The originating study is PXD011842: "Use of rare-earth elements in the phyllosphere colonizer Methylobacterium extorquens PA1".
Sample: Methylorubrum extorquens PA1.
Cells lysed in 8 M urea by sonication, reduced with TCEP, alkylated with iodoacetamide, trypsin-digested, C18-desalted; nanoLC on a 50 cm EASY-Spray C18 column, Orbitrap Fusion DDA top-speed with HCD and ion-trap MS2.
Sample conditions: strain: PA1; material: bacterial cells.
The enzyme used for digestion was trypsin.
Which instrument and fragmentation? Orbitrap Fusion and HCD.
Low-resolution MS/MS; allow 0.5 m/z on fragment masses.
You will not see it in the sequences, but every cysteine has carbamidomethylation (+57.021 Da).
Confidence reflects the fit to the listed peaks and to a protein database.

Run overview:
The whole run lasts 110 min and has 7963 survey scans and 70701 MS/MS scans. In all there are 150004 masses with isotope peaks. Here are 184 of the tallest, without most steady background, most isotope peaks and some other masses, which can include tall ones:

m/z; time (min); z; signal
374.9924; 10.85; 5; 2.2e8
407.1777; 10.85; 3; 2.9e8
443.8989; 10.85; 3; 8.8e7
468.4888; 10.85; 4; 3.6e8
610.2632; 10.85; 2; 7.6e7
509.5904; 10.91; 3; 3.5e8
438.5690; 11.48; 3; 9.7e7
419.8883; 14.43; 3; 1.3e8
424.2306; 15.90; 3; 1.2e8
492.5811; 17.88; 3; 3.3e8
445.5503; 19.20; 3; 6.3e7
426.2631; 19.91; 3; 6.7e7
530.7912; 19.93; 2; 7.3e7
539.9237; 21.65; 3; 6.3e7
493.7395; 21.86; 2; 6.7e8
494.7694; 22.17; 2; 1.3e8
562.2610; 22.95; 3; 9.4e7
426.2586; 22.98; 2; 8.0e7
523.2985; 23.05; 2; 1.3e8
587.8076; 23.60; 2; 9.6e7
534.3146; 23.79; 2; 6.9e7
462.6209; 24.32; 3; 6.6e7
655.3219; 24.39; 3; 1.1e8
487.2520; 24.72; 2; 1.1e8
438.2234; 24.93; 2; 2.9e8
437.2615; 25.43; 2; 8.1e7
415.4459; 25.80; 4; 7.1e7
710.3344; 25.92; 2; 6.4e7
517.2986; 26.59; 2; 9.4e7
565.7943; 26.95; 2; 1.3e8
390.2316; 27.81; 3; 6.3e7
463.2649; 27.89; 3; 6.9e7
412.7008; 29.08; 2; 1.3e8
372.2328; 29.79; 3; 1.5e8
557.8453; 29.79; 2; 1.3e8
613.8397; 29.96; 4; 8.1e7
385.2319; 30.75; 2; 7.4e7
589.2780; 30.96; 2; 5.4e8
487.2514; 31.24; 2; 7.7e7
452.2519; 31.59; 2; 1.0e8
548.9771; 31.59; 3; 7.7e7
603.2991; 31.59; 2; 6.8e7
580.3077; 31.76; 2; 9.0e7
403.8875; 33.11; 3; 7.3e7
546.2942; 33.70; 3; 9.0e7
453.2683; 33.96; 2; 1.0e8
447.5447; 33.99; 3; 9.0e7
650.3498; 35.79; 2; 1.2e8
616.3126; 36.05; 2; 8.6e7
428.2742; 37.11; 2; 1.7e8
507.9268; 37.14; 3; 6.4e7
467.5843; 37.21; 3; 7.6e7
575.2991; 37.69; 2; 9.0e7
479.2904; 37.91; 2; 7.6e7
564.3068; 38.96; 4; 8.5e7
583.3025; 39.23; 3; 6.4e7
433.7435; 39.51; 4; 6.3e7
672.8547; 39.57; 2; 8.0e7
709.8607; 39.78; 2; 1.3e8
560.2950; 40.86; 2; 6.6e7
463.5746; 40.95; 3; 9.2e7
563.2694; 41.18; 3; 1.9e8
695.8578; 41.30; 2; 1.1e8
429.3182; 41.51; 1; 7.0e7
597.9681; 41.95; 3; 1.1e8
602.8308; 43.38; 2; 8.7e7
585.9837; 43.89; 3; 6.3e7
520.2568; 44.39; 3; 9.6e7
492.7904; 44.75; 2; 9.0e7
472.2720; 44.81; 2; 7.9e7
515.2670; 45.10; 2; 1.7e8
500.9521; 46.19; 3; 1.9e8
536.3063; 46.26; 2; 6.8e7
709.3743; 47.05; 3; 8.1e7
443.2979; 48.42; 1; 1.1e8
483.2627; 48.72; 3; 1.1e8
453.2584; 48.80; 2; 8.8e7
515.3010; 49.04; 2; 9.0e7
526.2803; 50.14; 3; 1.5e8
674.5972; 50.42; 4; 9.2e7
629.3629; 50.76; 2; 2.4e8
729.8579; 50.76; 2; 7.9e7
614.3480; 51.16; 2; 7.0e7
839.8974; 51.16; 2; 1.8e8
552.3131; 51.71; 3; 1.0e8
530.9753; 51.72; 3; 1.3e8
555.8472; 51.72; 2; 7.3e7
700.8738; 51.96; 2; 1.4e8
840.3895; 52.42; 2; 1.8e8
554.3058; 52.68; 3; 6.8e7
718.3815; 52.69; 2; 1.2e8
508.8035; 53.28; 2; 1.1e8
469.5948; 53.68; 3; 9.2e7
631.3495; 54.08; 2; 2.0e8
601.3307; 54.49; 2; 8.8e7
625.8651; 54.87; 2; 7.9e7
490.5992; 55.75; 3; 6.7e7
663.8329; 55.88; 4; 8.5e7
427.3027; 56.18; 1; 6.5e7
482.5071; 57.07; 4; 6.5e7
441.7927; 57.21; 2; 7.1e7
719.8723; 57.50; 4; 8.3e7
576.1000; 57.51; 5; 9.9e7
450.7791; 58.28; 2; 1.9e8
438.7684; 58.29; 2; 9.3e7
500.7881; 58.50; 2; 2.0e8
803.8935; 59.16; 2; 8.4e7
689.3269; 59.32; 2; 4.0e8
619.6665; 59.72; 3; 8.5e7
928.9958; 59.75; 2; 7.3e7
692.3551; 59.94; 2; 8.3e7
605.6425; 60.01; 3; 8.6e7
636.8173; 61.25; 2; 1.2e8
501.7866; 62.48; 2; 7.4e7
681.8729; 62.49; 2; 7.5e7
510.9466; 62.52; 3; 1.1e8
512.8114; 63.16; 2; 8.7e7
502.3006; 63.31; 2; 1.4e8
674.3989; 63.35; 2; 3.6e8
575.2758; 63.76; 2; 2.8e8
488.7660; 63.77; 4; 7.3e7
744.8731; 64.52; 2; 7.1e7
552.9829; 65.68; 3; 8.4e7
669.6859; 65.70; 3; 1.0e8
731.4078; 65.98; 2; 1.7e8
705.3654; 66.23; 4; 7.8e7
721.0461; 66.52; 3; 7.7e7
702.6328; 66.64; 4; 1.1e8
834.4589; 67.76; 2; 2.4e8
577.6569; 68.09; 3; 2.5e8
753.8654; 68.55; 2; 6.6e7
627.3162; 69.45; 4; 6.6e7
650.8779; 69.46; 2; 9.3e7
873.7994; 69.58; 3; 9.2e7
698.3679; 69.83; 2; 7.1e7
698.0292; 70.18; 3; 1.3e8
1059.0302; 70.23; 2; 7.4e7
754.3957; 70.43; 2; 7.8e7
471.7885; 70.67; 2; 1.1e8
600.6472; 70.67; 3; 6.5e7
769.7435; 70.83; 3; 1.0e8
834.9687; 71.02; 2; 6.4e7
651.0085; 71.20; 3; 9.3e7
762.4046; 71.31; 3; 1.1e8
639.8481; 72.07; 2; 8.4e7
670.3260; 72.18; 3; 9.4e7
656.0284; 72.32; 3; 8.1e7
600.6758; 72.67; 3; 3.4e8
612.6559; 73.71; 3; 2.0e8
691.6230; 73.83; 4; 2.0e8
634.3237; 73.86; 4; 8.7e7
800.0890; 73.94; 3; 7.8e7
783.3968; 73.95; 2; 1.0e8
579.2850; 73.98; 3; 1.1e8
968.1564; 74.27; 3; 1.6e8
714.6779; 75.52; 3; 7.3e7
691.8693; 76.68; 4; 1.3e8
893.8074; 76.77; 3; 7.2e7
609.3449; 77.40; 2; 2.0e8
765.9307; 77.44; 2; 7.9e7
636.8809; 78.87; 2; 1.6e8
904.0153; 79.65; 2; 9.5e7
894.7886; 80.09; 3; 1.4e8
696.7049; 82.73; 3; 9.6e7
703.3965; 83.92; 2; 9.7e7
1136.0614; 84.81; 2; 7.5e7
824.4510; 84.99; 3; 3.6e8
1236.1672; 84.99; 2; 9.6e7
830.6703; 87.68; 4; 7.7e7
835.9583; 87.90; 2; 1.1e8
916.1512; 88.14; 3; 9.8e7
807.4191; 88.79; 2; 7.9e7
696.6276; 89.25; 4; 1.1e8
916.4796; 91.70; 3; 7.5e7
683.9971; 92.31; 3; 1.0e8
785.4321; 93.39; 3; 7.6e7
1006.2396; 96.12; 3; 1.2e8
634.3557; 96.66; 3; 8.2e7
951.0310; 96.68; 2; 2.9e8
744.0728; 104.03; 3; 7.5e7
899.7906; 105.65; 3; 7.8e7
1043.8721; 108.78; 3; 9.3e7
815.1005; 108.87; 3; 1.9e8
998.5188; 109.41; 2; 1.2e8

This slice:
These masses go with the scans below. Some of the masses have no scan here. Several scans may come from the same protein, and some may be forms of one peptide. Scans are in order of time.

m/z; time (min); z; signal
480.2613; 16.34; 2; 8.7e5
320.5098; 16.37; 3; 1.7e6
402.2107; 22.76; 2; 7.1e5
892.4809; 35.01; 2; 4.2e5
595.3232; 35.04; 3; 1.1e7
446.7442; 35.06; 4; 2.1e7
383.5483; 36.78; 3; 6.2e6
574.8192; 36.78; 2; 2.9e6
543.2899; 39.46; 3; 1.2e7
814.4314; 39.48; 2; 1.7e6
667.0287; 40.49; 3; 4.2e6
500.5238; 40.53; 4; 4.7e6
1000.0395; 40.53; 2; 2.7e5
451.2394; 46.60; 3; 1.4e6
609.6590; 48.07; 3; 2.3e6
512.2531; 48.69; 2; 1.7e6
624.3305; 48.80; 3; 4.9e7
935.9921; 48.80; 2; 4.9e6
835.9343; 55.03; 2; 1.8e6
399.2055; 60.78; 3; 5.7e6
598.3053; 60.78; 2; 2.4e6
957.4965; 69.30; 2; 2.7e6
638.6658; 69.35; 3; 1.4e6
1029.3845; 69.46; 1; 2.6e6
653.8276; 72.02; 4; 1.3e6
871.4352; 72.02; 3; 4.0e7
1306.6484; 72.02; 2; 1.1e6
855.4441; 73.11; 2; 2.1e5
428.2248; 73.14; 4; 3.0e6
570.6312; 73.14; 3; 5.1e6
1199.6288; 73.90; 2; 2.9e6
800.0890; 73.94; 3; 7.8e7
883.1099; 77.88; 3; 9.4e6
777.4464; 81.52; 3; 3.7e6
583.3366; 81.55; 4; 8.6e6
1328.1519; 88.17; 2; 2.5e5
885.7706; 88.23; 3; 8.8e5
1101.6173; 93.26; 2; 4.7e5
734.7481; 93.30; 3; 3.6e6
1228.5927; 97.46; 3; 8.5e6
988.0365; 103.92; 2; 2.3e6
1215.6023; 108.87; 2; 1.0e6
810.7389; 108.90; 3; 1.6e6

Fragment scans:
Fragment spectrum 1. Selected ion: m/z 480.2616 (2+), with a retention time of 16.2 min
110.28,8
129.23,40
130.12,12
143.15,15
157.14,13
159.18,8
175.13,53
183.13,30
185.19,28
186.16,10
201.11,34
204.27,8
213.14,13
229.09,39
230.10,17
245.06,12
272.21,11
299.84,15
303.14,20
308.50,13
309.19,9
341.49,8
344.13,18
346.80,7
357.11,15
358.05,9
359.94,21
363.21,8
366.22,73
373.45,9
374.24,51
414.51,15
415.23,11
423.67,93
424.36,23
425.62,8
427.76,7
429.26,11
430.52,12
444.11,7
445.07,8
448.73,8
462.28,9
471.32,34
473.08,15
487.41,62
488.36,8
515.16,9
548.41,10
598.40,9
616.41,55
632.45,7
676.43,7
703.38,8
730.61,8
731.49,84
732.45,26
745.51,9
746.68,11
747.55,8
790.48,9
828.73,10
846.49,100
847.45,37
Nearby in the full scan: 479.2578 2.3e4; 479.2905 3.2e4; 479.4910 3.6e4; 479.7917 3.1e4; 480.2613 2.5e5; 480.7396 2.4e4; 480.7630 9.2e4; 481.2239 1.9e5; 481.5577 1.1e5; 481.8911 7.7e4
Interpretation: IDDELAKR (secure)
Protein: Trigger factor (tig, A9W5F4, Methylorubrum extorquens)
Assignments:
y7	846.49
y7 2+	423.67
y6	731.49
y6 2+	366.22
y4	487.41
y5	616.41
y1	175.13
y3	374.24
b2	229.09
y7 isotope	847.45
prec-H2O 2+	471.32
a2	201.11
y6 isotope	732.45
y2	303.14
b3	344.13
b4	473.08
y1-H2O	157.14
y5-H2O	598.40
y4 isotope	488.36

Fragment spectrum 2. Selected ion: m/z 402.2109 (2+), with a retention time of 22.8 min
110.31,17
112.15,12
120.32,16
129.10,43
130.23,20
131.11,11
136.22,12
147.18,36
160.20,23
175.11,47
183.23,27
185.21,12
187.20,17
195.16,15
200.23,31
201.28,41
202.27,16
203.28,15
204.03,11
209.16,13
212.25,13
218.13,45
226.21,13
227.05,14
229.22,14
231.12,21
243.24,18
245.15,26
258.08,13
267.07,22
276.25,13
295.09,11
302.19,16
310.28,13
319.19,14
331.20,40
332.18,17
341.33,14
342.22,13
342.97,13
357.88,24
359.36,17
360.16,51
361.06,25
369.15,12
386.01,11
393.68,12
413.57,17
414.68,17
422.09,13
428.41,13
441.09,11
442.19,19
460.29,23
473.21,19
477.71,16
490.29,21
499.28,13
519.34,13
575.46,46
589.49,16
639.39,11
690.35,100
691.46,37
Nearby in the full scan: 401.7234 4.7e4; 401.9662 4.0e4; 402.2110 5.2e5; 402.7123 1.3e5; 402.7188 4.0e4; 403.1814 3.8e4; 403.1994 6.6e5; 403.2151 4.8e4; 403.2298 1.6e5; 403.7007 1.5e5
Against scan 1, the neutral mass is about 156.10 Da lighter. Recurring here: scan 1's b2 and b4. Shifted by that mass: that scan's y2 to 147.18 (y1 here), y3 to 218.13 (y2 here), y4 to 331.20 (y3 here), y5 to 460.29 (y4 here), y6 to 575.46 (y5 here).
Interpretation: IDDELAK (secure)
Protein: Trigger factor (tig, A9W5F4, Methylorubrum extorquens)
Assignments:
y6	690.35
y5	575.46
y2	218.13
y1-H2O	129.10
a2	201.28
y3	331.20
y6 isotope	691.46
y1	147.18
y2-H2O	200.23
y4	460.29
b4	473.21
b2	229.22

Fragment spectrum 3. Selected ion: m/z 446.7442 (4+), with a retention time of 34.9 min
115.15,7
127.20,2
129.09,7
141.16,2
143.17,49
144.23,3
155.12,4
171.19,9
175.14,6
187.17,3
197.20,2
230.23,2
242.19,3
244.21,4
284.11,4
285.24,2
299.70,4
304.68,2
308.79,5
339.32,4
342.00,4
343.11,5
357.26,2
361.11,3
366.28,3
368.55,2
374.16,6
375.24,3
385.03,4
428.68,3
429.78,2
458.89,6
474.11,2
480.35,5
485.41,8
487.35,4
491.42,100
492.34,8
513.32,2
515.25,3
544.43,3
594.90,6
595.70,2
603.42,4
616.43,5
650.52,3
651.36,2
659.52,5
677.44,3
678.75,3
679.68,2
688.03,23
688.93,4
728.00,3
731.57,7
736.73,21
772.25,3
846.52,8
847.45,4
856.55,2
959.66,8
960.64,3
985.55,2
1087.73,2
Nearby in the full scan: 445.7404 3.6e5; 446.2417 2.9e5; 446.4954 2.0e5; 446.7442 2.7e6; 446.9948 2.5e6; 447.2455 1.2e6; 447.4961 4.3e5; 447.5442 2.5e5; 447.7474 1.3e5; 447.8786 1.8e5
Compared with scan 1, this peptide measures about 824.44 Da heavier. Recurring here: that scan's y1, y4, y5, y6, y6 2+ and y7.
Interpretation: AVAAPGETKIDDELAKR (secure)
Protein: Trigger factor (tig, A9W5F4, Methylorubrum extorquens)
Assignments:
y13 3+	491.42
a2	143.17
y12 2+	688.03
y13 2+	736.73
b2	171.19
y8	959.66
y7	846.52
y6	731.57
y1	175.14
y10 2+	594.90
y11 2+	659.52
y8 2+	480.35
y5	616.43
y5 2+	308.79
y4	487.35
y7 isotope	847.45
y4 2+	244.21
b3	242.19
y6 2+	366.28
y8 isotope	960.64
y9 2+	544.43
y9	1087.73

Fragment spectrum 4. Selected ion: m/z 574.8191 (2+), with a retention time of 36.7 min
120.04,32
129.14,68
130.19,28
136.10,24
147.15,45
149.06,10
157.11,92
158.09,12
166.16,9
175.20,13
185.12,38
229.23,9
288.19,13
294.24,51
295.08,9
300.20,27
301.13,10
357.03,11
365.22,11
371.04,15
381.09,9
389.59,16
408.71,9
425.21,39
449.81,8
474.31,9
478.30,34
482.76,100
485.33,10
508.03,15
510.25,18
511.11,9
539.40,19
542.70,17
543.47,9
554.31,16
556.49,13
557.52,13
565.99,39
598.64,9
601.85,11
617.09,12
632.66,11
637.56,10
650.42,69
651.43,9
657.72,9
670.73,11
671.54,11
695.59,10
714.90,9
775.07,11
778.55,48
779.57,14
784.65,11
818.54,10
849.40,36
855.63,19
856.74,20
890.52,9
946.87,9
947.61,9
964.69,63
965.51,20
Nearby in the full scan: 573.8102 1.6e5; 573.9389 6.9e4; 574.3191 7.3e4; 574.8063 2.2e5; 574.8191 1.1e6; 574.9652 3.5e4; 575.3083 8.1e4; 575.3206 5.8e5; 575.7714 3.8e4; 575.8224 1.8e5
Interpretation: ALDAKGDLAFK (secure)
Protein: Trigger factor (tig, A9W5F4, Methylorubrum extorquens)
Assignments:
y9 2+	482.76
a2	157.11
y6	650.42
y1-H2O	129.14
y9	964.69
y2	294.24
y7	778.55
y1	147.15
y8 2+	425.21
prec-H2O 2+	565.99
b2	185.12
y8	849.40
y4	478.30
imm(F)	120.04
b3	300.20
y9 isotope	965.51
y10 2+ or b6-NH3	539.40
b9	855.63
y7 isotope	779.57
b6	556.49
y3	365.22
y6 isotope	651.43

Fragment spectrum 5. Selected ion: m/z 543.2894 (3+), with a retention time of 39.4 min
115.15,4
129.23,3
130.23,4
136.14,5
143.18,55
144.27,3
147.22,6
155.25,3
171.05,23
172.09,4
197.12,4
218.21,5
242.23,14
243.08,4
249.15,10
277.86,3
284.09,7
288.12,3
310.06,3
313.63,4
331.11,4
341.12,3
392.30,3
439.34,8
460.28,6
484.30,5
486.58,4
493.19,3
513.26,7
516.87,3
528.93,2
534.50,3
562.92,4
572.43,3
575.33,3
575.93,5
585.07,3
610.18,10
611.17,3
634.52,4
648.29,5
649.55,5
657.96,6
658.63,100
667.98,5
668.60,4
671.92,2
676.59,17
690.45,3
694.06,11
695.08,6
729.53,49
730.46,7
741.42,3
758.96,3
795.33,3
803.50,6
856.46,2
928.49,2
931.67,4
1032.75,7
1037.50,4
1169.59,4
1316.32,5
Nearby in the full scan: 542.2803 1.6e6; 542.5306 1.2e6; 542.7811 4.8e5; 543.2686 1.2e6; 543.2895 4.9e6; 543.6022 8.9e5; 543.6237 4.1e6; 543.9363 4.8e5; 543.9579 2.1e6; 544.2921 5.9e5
Against scan 3, this peptide measures about 156.10 Da lighter. Recurring here: that scan's b2 and b3. Shifted by that mass: that scan's y5 to 460.28 (y4 here), y6 to 575.33 (y5 here), y7 to 690.45 (y6 here), y8 to 803.50 (y7 here), y9 to 931.67 (y8 here).
Interpretation: AVAAPGETKIDDELAK (secure)
Protein: Trigger factor (tig, A9W5F4, Methylorubrum extorquens)
Assignments:
y12 2+	658.63
a2	143.18
y14 2+	729.53
b2	171.05
b3	242.23
y13 2+	694.06
y11 2+	610.18
a6 or y12 3+	439.34
y9	1032.75
y1	147.22
y4	460.28
y7	803.50
y2	218.21
y8	931.67
y1-NH3	130.23
y9 2+	516.87
y5	575.33
y6	690.45
b5-H2O	392.30
b12 2+	585.07
y1-H2O	129.23
b15 2+	741.42

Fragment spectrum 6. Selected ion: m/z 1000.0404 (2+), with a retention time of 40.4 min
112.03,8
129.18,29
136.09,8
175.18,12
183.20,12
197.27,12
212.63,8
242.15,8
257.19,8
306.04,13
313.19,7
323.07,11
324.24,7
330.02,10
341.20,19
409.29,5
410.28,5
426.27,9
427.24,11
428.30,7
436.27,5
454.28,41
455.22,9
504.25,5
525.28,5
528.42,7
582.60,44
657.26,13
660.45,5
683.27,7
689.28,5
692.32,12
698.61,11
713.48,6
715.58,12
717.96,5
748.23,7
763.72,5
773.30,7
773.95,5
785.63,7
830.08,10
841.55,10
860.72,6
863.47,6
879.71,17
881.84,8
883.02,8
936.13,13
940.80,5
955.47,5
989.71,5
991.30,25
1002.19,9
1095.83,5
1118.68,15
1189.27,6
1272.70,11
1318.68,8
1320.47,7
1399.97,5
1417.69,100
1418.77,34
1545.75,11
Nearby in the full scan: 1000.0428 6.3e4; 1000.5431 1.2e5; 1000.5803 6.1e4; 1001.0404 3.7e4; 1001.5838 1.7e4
Interpretation: KLVLKPSDEEVNETLER (secure)
Protein: Trigger factor (tig, A9W5F4, Methylorubrum extorquens)
Assignments:
y12	1417.69
b5	582.60
b4	454.28
y12 isotope	1418.77
prec-H2O 2+	991.30
b3	341.20
y15 2+	879.71
y9	1118.68
y16 2+	936.13
y1	175.18
y13	1545.75
y14 2+	830.08
a4	426.27
b4 isotope	455.22
b2	242.15
y11	1320.47
a3	313.19
b8-H2O	863.47
y7	860.72
b4-H2O	436.27
y8	989.71

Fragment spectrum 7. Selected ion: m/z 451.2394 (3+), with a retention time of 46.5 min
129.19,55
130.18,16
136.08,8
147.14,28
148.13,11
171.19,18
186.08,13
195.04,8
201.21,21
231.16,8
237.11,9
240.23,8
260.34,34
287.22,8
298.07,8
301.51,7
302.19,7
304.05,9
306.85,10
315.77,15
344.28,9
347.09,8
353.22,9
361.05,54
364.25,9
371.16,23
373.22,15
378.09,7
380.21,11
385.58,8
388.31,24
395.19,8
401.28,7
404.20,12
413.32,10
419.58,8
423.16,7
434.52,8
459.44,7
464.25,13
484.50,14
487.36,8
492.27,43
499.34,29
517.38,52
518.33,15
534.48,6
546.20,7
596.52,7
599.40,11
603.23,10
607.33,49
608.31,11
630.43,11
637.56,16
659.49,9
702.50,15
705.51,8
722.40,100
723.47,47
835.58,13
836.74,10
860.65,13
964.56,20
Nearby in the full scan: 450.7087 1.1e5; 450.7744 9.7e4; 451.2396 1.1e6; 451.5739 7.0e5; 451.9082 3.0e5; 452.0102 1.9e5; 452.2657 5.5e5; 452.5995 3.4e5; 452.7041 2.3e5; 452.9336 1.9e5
Interpretation: RFGMDDLEKLK (secure)
Protein: Trigger factor (tig, A9W5F4, Methylorubrum extorquens)
Assignments:
b6	722.40
a1 or y1-H2O	129.19
y4	517.38
b5	607.33
b6 isotope	723.47
b4	492.27
y2	260.34
y4-H2O	499.34
y1	147.14
y3	388.31
b8	964.56
y5 2+	315.77
y4 isotope	518.33
y6 2+	373.22
y7	860.65
a4	464.25
y5	630.43
b5 isotope	608.31
b10 2+	603.23
b2-NH3	287.22

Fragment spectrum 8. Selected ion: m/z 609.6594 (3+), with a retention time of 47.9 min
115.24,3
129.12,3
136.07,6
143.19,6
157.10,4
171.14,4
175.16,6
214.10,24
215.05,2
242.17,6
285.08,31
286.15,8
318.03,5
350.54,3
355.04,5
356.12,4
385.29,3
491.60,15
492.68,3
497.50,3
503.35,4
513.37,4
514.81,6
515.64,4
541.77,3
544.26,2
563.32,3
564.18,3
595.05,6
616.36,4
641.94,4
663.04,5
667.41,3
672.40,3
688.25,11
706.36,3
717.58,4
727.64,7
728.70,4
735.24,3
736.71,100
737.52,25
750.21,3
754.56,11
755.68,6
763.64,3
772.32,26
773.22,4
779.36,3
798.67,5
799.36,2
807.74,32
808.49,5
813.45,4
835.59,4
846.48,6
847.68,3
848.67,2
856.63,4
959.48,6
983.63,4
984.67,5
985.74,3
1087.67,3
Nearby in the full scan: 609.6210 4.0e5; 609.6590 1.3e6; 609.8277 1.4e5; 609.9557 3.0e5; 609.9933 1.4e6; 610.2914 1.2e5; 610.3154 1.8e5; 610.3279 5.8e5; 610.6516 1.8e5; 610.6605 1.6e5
Against scan 3, the neutral mass is about 43.01 Da heavier. The peaks in common include that scan's y5, y7, y8, y9, y9 2+, y10 2+, y12 2+ and y13 2+. Shifted by that mass: that scan's b2 to 214.10, b3 to 285.08.
Interpretation: [Carbamyl]-AVAAPGETKIDDELAKR (probable)
Protein: Trigger factor (tig, A9W5F4, Methylorubrum extorquens)
Assignments:
y13 2+	736.71
y15 2+	807.74
b3	285.08
y14 2+	772.32
b2	214.10
b10 2+ or y13 3+	491.60
y12 2+	688.25
y1	175.16
y10 2+	595.05
y8	959.48
y7	846.48
y1-H2O	157.10
y5	616.36
y9	1087.67
y7 isotope	847.68
y9 2+	544.26

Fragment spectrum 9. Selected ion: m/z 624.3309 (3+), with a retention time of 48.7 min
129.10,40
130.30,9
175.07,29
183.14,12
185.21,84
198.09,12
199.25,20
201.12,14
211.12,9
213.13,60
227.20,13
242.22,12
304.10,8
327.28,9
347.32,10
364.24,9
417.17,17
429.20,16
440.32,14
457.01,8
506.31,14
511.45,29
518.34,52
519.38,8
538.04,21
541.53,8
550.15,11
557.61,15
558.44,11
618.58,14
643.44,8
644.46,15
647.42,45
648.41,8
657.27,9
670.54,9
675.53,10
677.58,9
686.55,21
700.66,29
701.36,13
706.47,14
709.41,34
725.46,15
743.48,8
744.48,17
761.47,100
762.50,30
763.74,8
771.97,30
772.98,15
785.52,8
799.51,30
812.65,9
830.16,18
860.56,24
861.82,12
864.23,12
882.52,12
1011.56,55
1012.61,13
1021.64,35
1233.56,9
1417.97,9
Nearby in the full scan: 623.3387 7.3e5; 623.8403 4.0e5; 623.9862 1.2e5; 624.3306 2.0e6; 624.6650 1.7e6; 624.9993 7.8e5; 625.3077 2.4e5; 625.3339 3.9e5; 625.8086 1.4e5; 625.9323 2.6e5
Compared with scan 6, the neutral mass is about 128.10 Da lighter. The peaks in common include scan 6's y1, y7 and y14 2+. Moved by the same mass: scan 6's b3 to 213.13 (b2 here).
Interpretation: LVLKPSDEEVNETLER (secure)
Protein: Trigger factor (tig, A9W5F4, Methylorubrum extorquens)
Assignments:
y6	761.47
a2	185.21
b2	213.13
b9	1011.56
y4	518.34
y5	647.42
y12 2+	709.41
y6 isotope	762.50
y1	175.07
y7	860.56
y14 2+	830.16
y6-NH3	744.48
y3	417.17
a7	725.46
b9 2+	506.31
prec-H2O 3+	618.58
b9 isotope	1012.61
b8	882.52
y10	1233.56
b12 2+	677.58
y5 isotope	648.41
y6-H2O	743.48
y4 isotope	519.38
y2	304.10

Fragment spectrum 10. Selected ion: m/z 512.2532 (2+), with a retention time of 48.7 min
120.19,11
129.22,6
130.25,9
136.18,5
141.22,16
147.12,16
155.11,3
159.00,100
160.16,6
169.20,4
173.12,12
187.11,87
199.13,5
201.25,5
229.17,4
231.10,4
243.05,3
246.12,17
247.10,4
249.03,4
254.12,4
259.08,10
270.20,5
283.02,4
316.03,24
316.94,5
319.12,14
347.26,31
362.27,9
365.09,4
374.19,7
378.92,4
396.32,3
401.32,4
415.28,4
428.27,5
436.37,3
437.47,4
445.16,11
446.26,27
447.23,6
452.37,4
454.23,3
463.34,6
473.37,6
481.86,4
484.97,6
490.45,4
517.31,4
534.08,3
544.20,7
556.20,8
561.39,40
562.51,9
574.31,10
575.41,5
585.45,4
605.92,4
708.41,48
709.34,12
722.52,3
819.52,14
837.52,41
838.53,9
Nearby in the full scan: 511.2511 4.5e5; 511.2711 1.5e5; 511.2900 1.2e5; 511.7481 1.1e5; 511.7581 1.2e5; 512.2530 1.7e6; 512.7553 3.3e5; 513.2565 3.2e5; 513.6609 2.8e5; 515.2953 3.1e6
Interpretation: DAEFDVTVK (secure)
Protein: Trigger factor (tig, A9W5F4, Methylorubrum extorquens)
Assignments:
a2	159.00
b2	187.11
y6	708.41
y7	837.52
y5	561.39
y3	347.26
y4	446.26
b3	316.03
y2	246.12
y1	147.12
y7-H2O	819.52
y6 isotope	709.34
b4-H2O	445.16
imm(F)	120.19
y1-NH3	130.25
y5 isotope	562.51
y7 isotope	838.53
y4 isotope	447.23
b4	463.34
y4-H2O	428.27
b2-H2O	169.20
y2-NH3	229.17

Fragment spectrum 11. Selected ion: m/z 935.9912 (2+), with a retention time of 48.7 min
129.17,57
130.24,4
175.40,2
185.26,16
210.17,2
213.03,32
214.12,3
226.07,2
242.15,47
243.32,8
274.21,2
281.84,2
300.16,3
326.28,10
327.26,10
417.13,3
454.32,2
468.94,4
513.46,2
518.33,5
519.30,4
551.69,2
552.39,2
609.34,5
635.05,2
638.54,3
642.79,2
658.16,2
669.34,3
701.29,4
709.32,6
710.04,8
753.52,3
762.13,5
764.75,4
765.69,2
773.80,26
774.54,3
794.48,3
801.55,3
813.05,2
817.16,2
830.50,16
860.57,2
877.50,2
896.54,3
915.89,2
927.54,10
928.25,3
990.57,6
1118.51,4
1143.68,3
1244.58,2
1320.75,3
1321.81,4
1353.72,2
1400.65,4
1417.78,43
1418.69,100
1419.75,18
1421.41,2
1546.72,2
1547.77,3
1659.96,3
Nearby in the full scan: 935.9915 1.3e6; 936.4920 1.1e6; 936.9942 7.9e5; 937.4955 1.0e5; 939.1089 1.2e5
Same neutral mass as scan 9, at another charge and at about the same time. Recurring here: that scan's b2, y3, y4, y7 and y12 2+.
Interpretation: LVLKPSDEEVNETLER (secure)
Protein: Trigger factor (tig, A9W5F4, Methylorubrum extorquens)
Assignments:
y12	1417.78
b2	213.03
y13 2+	773.80
a2	185.26
b3	326.28
y12 2+	709.32
y4	518.33
y9	1118.51
y12-NH3	1400.65
b7	753.52
b6	638.54
y11	1320.75
y3	417.13
b12	1353.72
b4	454.32
y7	860.57

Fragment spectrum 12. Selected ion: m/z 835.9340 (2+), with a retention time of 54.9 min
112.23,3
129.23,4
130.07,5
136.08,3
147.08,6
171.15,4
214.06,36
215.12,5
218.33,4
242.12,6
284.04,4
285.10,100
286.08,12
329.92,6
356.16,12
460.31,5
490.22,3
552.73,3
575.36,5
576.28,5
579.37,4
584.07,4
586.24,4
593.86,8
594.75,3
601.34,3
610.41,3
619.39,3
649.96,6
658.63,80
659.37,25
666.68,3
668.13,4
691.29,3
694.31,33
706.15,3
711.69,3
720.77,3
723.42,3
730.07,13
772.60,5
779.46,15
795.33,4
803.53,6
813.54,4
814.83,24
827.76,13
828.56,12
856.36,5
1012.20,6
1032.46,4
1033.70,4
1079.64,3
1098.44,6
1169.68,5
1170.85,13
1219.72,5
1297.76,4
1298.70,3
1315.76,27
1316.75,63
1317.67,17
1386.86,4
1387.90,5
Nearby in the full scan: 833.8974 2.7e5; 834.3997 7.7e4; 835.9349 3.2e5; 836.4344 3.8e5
Relative to scan 5, the neutral mass is about 43.01 Da heavier. Shared peaks include that scan's y1, y4, y5, y7, y9, y12 2+ and y13 2+. Moved by the same mass: that scan's b2 to 214.06, b3 to 285.10.
Interpretation: [Carbamyl]-AVAAPGETKIDDELAK (probable)
Protein: Trigger factor (tig, A9W5F4, Methylorubrum extorquens)
Assignments:
b3	285.10
y12 2+	658.63
b2	214.06
y13 2+	694.31
y12	1315.76
prec-NH3 2+	827.76
b4	356.16
y7	803.53
y1	147.08
y5	575.36
y4	460.31
y1-NH3	130.07
y9	1032.46
b11-NH3	1079.64

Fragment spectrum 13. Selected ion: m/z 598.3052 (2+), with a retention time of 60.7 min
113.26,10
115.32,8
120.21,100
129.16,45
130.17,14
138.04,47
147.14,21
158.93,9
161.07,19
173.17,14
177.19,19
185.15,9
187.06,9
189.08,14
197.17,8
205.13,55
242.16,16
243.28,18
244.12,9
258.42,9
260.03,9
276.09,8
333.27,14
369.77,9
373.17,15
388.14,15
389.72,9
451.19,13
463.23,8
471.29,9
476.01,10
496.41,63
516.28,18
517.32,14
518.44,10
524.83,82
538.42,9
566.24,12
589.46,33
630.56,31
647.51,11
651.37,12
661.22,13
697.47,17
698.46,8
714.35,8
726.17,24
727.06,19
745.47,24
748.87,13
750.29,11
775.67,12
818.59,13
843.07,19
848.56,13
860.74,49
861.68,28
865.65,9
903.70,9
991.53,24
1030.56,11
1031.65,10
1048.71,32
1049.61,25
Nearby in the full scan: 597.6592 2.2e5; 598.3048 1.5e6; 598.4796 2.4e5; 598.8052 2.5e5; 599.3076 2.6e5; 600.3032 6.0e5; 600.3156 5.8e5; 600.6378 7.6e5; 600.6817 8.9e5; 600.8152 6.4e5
Against scan 7, the neutral mass is about 156.10 Da lighter. The peaks in common include that scan's y1, y5 and y7. Moved by the same mass: scan 7's b5 to 451.19 (b4 here), b6 to 566.24 (b5 here).
Interpretation: FGMDDLEKLK (secure)
Protein: Trigger factor (tig, A9W5F4, Methylorubrum extorquens)
Assignments:
y9 2+	524.83
y8 2+	496.41
b2	205.13
y7	860.74
y1-H2O	129.16
prec-H2O 2+	589.46
y9	1048.71
y5	630.56
y7 isotope	861.68
y6	745.47
y8	991.53
y1	147.14
a2	177.19
y2-NH3	243.28
y2-H2O	242.16
b4	451.19
b5	566.24
y9-H2O	1030.56
b2-H2O	187.06

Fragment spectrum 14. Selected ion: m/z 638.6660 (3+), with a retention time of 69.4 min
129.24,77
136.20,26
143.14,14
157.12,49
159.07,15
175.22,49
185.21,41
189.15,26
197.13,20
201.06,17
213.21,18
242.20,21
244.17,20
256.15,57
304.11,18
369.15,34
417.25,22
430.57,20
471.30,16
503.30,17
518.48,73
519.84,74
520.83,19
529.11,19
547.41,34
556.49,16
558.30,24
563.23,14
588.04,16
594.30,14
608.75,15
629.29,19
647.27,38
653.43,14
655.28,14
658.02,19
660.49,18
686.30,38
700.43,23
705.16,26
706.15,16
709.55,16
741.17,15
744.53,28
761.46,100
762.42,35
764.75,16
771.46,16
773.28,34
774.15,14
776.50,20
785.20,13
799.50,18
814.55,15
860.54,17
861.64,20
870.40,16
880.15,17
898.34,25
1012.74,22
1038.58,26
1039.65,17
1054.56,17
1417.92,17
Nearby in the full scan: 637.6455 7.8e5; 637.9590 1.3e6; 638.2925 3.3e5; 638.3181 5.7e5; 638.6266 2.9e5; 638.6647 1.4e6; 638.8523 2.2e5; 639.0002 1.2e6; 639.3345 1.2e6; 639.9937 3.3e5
Compared with scan 9, this peptide measures about 43.01 Da heavier. The peaks in common include that scan's y1, y2, y3, y4, y5, y6, y7 and y12 2+. Shifted by that mass: scan 9's b2 to 256.15, b9 to 1054.56.
Interpretation: [Carbamyl]-LVLKPSDEEVNETLER (probable)
Protein: Trigger factor (tig, A9W5F4, Methylorubrum extorquens)
Assignments:
y6	761.46
a1	129.24
y4	518.48
b2	256.15
y1	175.22
b1	157.12
b3 2+	185.21
y5	647.27
y6 isotope	762.42
b3	369.15
y13 2+	773.28
y12-H2O 2+	700.43
y3	417.25
b15-H2O 2+	861.64
y5-H2O	629.29
y2	304.11
b9	1054.56
y7	860.54
y12 2+	709.55
b15 2+ or y15-H2O 2+	870.40
a6	653.43
b5	594.30

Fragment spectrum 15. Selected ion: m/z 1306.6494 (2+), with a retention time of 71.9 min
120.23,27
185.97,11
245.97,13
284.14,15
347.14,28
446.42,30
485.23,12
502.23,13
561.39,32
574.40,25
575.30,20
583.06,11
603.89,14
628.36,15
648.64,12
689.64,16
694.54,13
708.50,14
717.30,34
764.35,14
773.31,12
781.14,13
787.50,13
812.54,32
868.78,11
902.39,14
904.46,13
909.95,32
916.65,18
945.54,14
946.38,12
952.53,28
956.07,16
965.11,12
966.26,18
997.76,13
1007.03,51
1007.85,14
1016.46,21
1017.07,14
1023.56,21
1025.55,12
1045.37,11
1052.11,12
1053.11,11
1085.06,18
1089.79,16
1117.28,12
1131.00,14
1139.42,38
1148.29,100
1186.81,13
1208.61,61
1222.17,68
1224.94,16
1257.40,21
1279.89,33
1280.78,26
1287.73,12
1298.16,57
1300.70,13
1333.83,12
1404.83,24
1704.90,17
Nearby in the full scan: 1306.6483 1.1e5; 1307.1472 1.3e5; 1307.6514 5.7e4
Compared with scan 10, this peptide measures about 1588.79 Da heavier. Shared peaks include that scan's y3, y4, y5 and y6.
Interpretation: VAFPADYQAEQLAGKDAEFDVTVK (secure)
Protein: Trigger factor (tig, A9W5F4, Methylorubrum extorquens)
Assignments:
y21 2+	1148.29
y11	1208.61
y12	1279.89
y5	561.39
y4	446.42
y3	347.14
imm(F)	120.23
y12 isotope	1280.78
b13	1404.83
y23 2+	1257.40
y9	1023.56
b16	1704.90
b9-H2O	945.54
y6	708.50
b7	764.35
b12	1333.83

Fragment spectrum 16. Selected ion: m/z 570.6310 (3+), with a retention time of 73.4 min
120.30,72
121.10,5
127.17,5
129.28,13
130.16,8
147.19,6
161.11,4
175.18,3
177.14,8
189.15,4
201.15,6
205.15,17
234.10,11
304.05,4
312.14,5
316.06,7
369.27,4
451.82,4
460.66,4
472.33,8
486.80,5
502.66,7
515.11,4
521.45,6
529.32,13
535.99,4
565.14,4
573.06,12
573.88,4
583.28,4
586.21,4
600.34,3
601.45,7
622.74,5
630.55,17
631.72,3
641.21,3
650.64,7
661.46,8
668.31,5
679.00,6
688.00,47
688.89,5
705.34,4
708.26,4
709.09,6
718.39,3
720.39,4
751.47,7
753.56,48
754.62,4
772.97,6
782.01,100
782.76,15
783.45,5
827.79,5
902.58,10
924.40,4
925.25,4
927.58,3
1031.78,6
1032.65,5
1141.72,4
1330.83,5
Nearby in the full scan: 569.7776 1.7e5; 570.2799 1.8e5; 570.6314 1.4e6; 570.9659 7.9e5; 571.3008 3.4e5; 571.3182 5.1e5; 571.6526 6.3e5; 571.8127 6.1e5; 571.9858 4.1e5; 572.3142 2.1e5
Against scan 13, this peptide measures about 514.28 Da heavier. The peaks in common include scan 13's b2 and y1. Shifted by that mass, divided by the ion's charge: scan 13's y8 2+ to 753.56 (y13 2+ here), y9 2+ to 782.01 (y14 2+ here).
Interpretation: FGMDDLEKLKEAVSK (secure)
Protein: Trigger factor (tig, A9W5F4, Methylorubrum extorquens)
Assignments:
y14 2+	782.01
imm(F)	120.30
y13 2+	753.56
y12 2+	688.00
y11 2+	630.55
b2	205.15
b14 2+	782.76
y10 2+	573.06
y2	234.10
y8	902.58
a2	177.14
y6	661.46
y1	147.19
y8 2+	451.82

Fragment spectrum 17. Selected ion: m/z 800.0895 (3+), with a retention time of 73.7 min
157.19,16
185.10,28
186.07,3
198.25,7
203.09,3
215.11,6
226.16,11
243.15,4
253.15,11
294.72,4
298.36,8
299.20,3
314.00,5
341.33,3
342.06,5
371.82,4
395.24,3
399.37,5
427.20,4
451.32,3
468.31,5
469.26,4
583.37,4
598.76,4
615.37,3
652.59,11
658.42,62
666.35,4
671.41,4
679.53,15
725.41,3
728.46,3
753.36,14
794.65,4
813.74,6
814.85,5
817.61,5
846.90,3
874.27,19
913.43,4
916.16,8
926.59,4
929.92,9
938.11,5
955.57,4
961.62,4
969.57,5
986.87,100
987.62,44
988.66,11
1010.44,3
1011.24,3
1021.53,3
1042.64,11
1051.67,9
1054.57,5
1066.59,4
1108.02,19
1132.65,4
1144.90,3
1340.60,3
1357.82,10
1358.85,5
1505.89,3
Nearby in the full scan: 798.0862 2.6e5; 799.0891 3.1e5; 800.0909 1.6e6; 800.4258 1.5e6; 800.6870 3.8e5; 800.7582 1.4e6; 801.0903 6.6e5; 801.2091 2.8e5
Interpretation: LALEPQIEFPKDEEQTIIER (probable)
Protein: Trigger factor (tig, A9W5F4, Methylorubrum extorquens)
Assignments:
y16 2+	986.87
y16 3+	658.42
b2	185.10
y14 2+	874.27
y18 2+	1108.02
a2 or y1-H2O	157.19
y11 2+	679.53
y12 2+	753.36
b6	652.59
y11	1357.82
y15-NH3 2+	929.92
b3	298.36
y11 isotope	1358.85
y15 2+	938.11
y13 2+	817.61
y9	1132.65
b4	427.20

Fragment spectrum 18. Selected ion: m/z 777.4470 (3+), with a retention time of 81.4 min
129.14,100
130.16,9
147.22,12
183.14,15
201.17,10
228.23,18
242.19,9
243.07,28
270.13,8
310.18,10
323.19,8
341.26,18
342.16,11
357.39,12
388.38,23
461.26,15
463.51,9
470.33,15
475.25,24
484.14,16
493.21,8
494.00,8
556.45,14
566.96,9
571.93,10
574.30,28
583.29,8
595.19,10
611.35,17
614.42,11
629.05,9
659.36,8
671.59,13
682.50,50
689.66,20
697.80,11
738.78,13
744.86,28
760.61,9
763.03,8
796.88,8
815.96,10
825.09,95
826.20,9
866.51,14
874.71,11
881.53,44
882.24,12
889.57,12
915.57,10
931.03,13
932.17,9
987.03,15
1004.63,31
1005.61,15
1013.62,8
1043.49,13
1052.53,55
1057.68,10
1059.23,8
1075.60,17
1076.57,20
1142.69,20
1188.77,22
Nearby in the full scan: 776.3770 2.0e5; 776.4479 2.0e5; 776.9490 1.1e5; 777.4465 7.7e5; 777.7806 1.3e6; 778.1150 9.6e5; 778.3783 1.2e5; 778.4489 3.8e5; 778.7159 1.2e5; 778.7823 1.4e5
Interpretation: VKLEVLPSFELADLSDVSIKK (secure)
Protein: Trigger factor (tig, A9W5F4, Methylorubrum extorquens)
Assignments:
y1-H2O	129.14
y15 2+	825.09
y19 2+	1052.53
b6	682.50
y16 2+	881.53
y9	1004.63
y5	574.30
y4	475.25
y3	388.38
y11	1188.77
b10	1142.69
b2	228.23
b3	341.26
y10	1075.60
y9 isotope	1005.61
b4	470.33
y5-H2O	556.45
b8	866.51
y17 2+	931.03
y1	147.22
y8	889.57
y11 2+	595.19
y10-H2O	1057.68
b10 2+	571.93
b9	1013.62
y12 2+	659.36

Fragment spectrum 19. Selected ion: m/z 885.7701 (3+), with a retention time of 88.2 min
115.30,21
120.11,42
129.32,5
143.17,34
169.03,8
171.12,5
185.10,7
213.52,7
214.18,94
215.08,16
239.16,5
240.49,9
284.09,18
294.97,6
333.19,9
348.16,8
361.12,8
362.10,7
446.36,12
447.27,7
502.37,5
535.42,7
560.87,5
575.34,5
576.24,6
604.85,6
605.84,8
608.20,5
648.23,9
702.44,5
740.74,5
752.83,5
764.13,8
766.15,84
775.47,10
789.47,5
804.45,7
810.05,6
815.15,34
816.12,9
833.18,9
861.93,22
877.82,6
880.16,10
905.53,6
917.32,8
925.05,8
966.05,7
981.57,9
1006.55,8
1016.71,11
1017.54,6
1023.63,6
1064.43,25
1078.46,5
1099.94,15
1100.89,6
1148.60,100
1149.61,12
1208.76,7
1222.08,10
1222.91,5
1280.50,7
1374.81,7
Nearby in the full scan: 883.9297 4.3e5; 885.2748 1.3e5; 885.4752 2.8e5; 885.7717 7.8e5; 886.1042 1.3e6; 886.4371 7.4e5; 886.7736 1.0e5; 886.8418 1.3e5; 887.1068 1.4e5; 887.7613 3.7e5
Compared with scan 15, the neutral mass is about 43.00 Da heavier. The peaks in common include scan 15's y4, y9 and y11.
Interpretation: [Carbamyl]-VAFPADYQAEQLAGKDAEFDVTVK (probable)
Protein: Trigger factor (tig, A9W5F4, Methylorubrum extorquens)
Assignments:
b2	214.18
y21 3+	766.15
imm(F)	120.11
y22 3+	815.15
b1	143.17
y19 2+	1064.43
y20 2+	1099.94
y4	446.36
y22 2+	1222.08
prec-H2O 3+	880.16
a3	333.19
y17 2+	925.05
b8-H2O	917.32
b3	361.12
y13-H2O	1374.81
y11	1208.76
y11 2+	604.85
y9	1023.63
b7-H2O	789.47

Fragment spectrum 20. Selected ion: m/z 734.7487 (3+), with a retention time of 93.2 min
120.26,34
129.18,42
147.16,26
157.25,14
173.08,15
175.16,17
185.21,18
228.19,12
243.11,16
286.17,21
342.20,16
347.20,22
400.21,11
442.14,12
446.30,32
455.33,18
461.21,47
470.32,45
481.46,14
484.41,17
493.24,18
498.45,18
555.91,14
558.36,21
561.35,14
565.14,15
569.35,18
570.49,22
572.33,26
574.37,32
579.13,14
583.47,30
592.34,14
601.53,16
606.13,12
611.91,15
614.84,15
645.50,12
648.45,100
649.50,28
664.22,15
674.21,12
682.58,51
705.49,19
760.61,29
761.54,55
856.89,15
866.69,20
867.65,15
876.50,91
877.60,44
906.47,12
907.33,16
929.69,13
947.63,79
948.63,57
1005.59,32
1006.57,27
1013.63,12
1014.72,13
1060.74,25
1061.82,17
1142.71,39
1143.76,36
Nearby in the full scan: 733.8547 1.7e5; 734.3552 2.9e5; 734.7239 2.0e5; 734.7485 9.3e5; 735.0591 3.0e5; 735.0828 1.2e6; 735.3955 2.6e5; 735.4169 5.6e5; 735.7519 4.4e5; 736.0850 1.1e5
Relative to scan 18, the neutral mass is about 128.09 Da lighter. Recurring here: scan 18's b2, b4, b6, b8, b9, b10 and y1. Shifted by that mass: that scan's y4 to 347.20 (y3 here), y5 to 446.30 (y4 here), y8 to 761.54 (y7 here), y9 to 876.50 (y8 here), y10 to 947.63 (y9 here).
Interpretation: VKLEVLPSFELADLSDVSIK (secure)
Protein: Trigger factor (tig, A9W5F4, Methylorubrum extorquens)
Assignments:
y6	648.45
y8	876.50
y9	947.63
y9 isotope	948.63
y7	761.54
b6	682.58
b4	470.32
y8 isotope	877.60
y1-H2O	129.18
b10	1142.71
imm(F)	120.26
y4	446.30
y6 isotope	649.50
y1	147.16
y10	1060.74
y3	347.20
b8	866.69
b5	569.35
y10 isotope	1061.82
b12 2+	664.22
y5	561.35
b2	228.19
b9	1013.63

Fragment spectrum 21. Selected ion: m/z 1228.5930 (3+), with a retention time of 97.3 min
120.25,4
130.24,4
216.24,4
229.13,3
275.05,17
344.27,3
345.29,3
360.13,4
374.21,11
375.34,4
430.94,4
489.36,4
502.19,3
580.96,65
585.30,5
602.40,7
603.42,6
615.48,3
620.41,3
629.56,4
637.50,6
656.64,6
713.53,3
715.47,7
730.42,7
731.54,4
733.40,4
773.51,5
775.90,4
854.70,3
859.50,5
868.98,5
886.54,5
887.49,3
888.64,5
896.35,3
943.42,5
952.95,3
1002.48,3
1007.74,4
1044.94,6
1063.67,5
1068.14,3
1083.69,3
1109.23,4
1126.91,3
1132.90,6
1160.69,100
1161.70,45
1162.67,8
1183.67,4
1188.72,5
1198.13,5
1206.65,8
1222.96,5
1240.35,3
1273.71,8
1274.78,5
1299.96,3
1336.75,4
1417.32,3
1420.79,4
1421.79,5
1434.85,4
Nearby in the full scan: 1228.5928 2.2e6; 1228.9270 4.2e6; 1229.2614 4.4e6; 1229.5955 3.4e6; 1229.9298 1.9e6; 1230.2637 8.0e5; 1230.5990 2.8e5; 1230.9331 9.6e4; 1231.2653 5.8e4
Interpretation: IDGTEFEGGKGEDVDLELGSNTFIPGFEDQLVGAK (probable)
Protein: Trigger factor (tig, A9W5F4, Methylorubrum extorquens)
Assignments:
y11	1160.69
y11 2+	580.96
y11 isotope	1161.70
y3	275.05
y4	374.21
y12	1273.71
y7	730.42
y12 isotope	1274.78
y8	859.50
y10	1063.67
y13	1420.79
imm(F)	120.25
y7 isotope	731.54
b14	1434.85
y4 isotope	375.34
b2	229.13
b18 2+	952.95
b17 2+	896.35
y20 2+	1068.14
y6	615.48

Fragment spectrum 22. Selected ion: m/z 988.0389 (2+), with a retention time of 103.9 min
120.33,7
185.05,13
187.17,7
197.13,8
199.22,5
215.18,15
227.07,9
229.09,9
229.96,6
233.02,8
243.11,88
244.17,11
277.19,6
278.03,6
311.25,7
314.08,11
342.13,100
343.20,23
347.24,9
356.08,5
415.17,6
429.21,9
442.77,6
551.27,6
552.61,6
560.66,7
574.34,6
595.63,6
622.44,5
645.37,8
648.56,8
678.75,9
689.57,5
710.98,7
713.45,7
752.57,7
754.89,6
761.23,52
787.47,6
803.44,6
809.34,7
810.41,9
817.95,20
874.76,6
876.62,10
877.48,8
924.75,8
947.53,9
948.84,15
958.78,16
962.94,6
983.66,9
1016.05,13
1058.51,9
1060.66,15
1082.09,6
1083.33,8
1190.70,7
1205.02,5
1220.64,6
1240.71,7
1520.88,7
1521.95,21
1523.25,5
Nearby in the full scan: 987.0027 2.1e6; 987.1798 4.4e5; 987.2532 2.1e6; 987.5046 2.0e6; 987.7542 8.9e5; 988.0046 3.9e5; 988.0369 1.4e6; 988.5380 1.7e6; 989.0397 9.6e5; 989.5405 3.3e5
Relative to scan 20, the neutral mass is about 227.16 Da lighter. The peaks in common include scan 20's y3, y6, y8, y9 and y10. Shifted by that mass: scan 20's b4 to 243.11 (b2 here), b5 to 342.13 (b3 here).
Interpretation: LEVLPSFELADLSDVSIK (secure)
Protein: Trigger factor (tig, A9W5F4, Methylorubrum extorquens)
Assignments:
b3	342.13
b2	243.11
y7 or y14 2+	761.23
a2	215.18
y10	1060.66
a3	314.08
y8	876.62
y9	947.53
y4-NH3	429.21
y3	347.24
y6	648.56
y14	1520.88
imm(F)	120.33

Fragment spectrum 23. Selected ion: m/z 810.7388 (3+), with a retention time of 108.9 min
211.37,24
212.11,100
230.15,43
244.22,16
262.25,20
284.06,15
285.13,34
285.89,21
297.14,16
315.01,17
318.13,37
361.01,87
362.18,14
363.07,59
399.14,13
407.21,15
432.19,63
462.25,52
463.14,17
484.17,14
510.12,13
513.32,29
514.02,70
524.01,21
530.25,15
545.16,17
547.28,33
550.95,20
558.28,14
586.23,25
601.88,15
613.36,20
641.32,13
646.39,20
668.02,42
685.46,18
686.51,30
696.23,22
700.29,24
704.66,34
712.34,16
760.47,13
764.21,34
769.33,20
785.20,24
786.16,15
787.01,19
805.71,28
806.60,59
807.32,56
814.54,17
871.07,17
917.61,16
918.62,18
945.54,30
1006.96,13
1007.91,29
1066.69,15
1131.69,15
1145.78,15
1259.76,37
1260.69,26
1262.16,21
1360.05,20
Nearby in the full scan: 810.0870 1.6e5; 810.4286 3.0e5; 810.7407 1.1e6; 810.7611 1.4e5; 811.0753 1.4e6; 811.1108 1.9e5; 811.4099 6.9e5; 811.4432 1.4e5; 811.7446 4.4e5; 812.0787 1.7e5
Interpretation: [Carbamyl]-SVMADVLQNAVNEANQQIVTDK (probable)
Protein: Trigger factor (tig, A9W5F4, Methylorubrum extorquens)
Assignments:
b2-H2O	212.11
b4	432.19
y3	363.07
y4	462.25
b2	230.15
y11	1259.76
b5	547.28
y8	945.54
y11 isotope	1260.69
b11 2+	586.23
b6	646.39
y2	262.25
y6-H2O	685.46
y4 isotope	463.14
y2-H2O	244.22
y5-NH3	558.28

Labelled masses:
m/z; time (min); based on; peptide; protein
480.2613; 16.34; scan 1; IDDELAKR; tig
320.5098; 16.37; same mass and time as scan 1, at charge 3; IDDELAKR; tig
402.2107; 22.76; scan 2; IDDELAK; tig
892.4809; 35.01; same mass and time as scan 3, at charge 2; AVAAPGETKIDDELAKR; tig
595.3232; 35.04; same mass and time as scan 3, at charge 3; AVAAPGETKIDDELAKR; tig
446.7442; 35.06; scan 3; AVAAPGETKIDDELAKR; tig
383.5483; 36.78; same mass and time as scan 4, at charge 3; ALDAKGDLAFK; tig
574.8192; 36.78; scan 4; ALDAKGDLAFK; tig
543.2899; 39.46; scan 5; AVAAPGETKIDDELAK; tig
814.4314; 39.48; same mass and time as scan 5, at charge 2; AVAAPGETKIDDELAK; tig
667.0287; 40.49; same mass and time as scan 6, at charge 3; KLVLKPSDEEVNETLER; tig
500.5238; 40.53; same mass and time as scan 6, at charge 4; KLVLKPSDEEVNETLER; tig
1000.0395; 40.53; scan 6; KLVLKPSDEEVNETLER; tig
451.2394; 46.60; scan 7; RFGMDDLEKLK; tig
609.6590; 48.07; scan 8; [Carbamyl]-AVAAPGETKIDDELAKR; tig
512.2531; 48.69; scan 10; DAEFDVTVK; tig
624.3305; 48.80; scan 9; LVLKPSDEEVNETLER; tig
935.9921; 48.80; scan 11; LVLKPSDEEVNETLER; tig
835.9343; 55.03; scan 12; [Carbamyl]-AVAAPGETKIDDELAK; tig
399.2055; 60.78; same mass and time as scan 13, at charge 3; FGMDDLEKLK; tig
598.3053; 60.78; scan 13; FGMDDLEKLK; tig
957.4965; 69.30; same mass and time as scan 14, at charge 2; [Carbamyl]-LVLKPSDEEVNETLER; tig
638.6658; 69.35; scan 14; [Carbamyl]-LVLKPSDEEVNETLER; tig
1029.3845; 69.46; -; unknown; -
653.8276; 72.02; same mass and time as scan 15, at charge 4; VAFPADYQAEQLAGKDAEFDVTVK; tig
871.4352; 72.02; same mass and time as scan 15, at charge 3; VAFPADYQAEQLAGKDAEFDVTVK; tig
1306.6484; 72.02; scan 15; VAFPADYQAEQLAGKDAEFDVTVK; tig
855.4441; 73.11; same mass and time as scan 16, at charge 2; FGMDDLEKLKEAVSK; tig
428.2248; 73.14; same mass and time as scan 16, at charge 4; FGMDDLEKLKEAVSK; tig
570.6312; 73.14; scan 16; FGMDDLEKLKEAVSK; tig
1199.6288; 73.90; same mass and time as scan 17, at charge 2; LALEPQIEFPKDEEQTIIER; tig
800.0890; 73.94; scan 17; LALEPQIEFPKDEEQTIIER; tig
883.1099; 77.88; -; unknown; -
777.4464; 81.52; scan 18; VKLEVLPSFELADLSDVSIKK; tig
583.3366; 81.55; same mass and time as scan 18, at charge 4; VKLEVLPSFELADLSDVSIKK; tig
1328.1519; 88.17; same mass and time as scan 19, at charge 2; [Carbamyl]-VAFPADYQAEQLAGKDAEFDVTVK; tig
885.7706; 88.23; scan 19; [Carbamyl]-VAFPADYQAEQLAGKDAEFDVTVK; tig
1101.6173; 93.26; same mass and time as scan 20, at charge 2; VKLEVLPSFELADLSDVSIK; tig
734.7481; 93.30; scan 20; VKLEVLPSFELADLSDVSIK; tig
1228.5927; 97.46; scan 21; IDGTEFEGGKGEDVDLELGSNTFIPGFEDQLVGAK; tig
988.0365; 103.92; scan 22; LEVLPSFELADLSDVSIK; tig
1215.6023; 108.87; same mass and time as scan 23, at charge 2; [Carbamyl]-SVMADVLQNAVNEANQQIVTDK; tig
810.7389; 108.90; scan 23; [Carbamyl]-SVMADVLQNAVNEANQQIVTDK; tig

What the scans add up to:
- Scans 1, 2, 3, 4, 5, 6, 7, 8, 9, 10, 11, 12, 13, 14, 15, 16, 17, 18, 19, 20, 21, 22 and 23: 18 peptides of Trigger factor (tig, A9W5F4, Methylorubrum extorquens). These scans cover residues 61-82, 86-153, 184-218 and 227-282 of its 478 residues.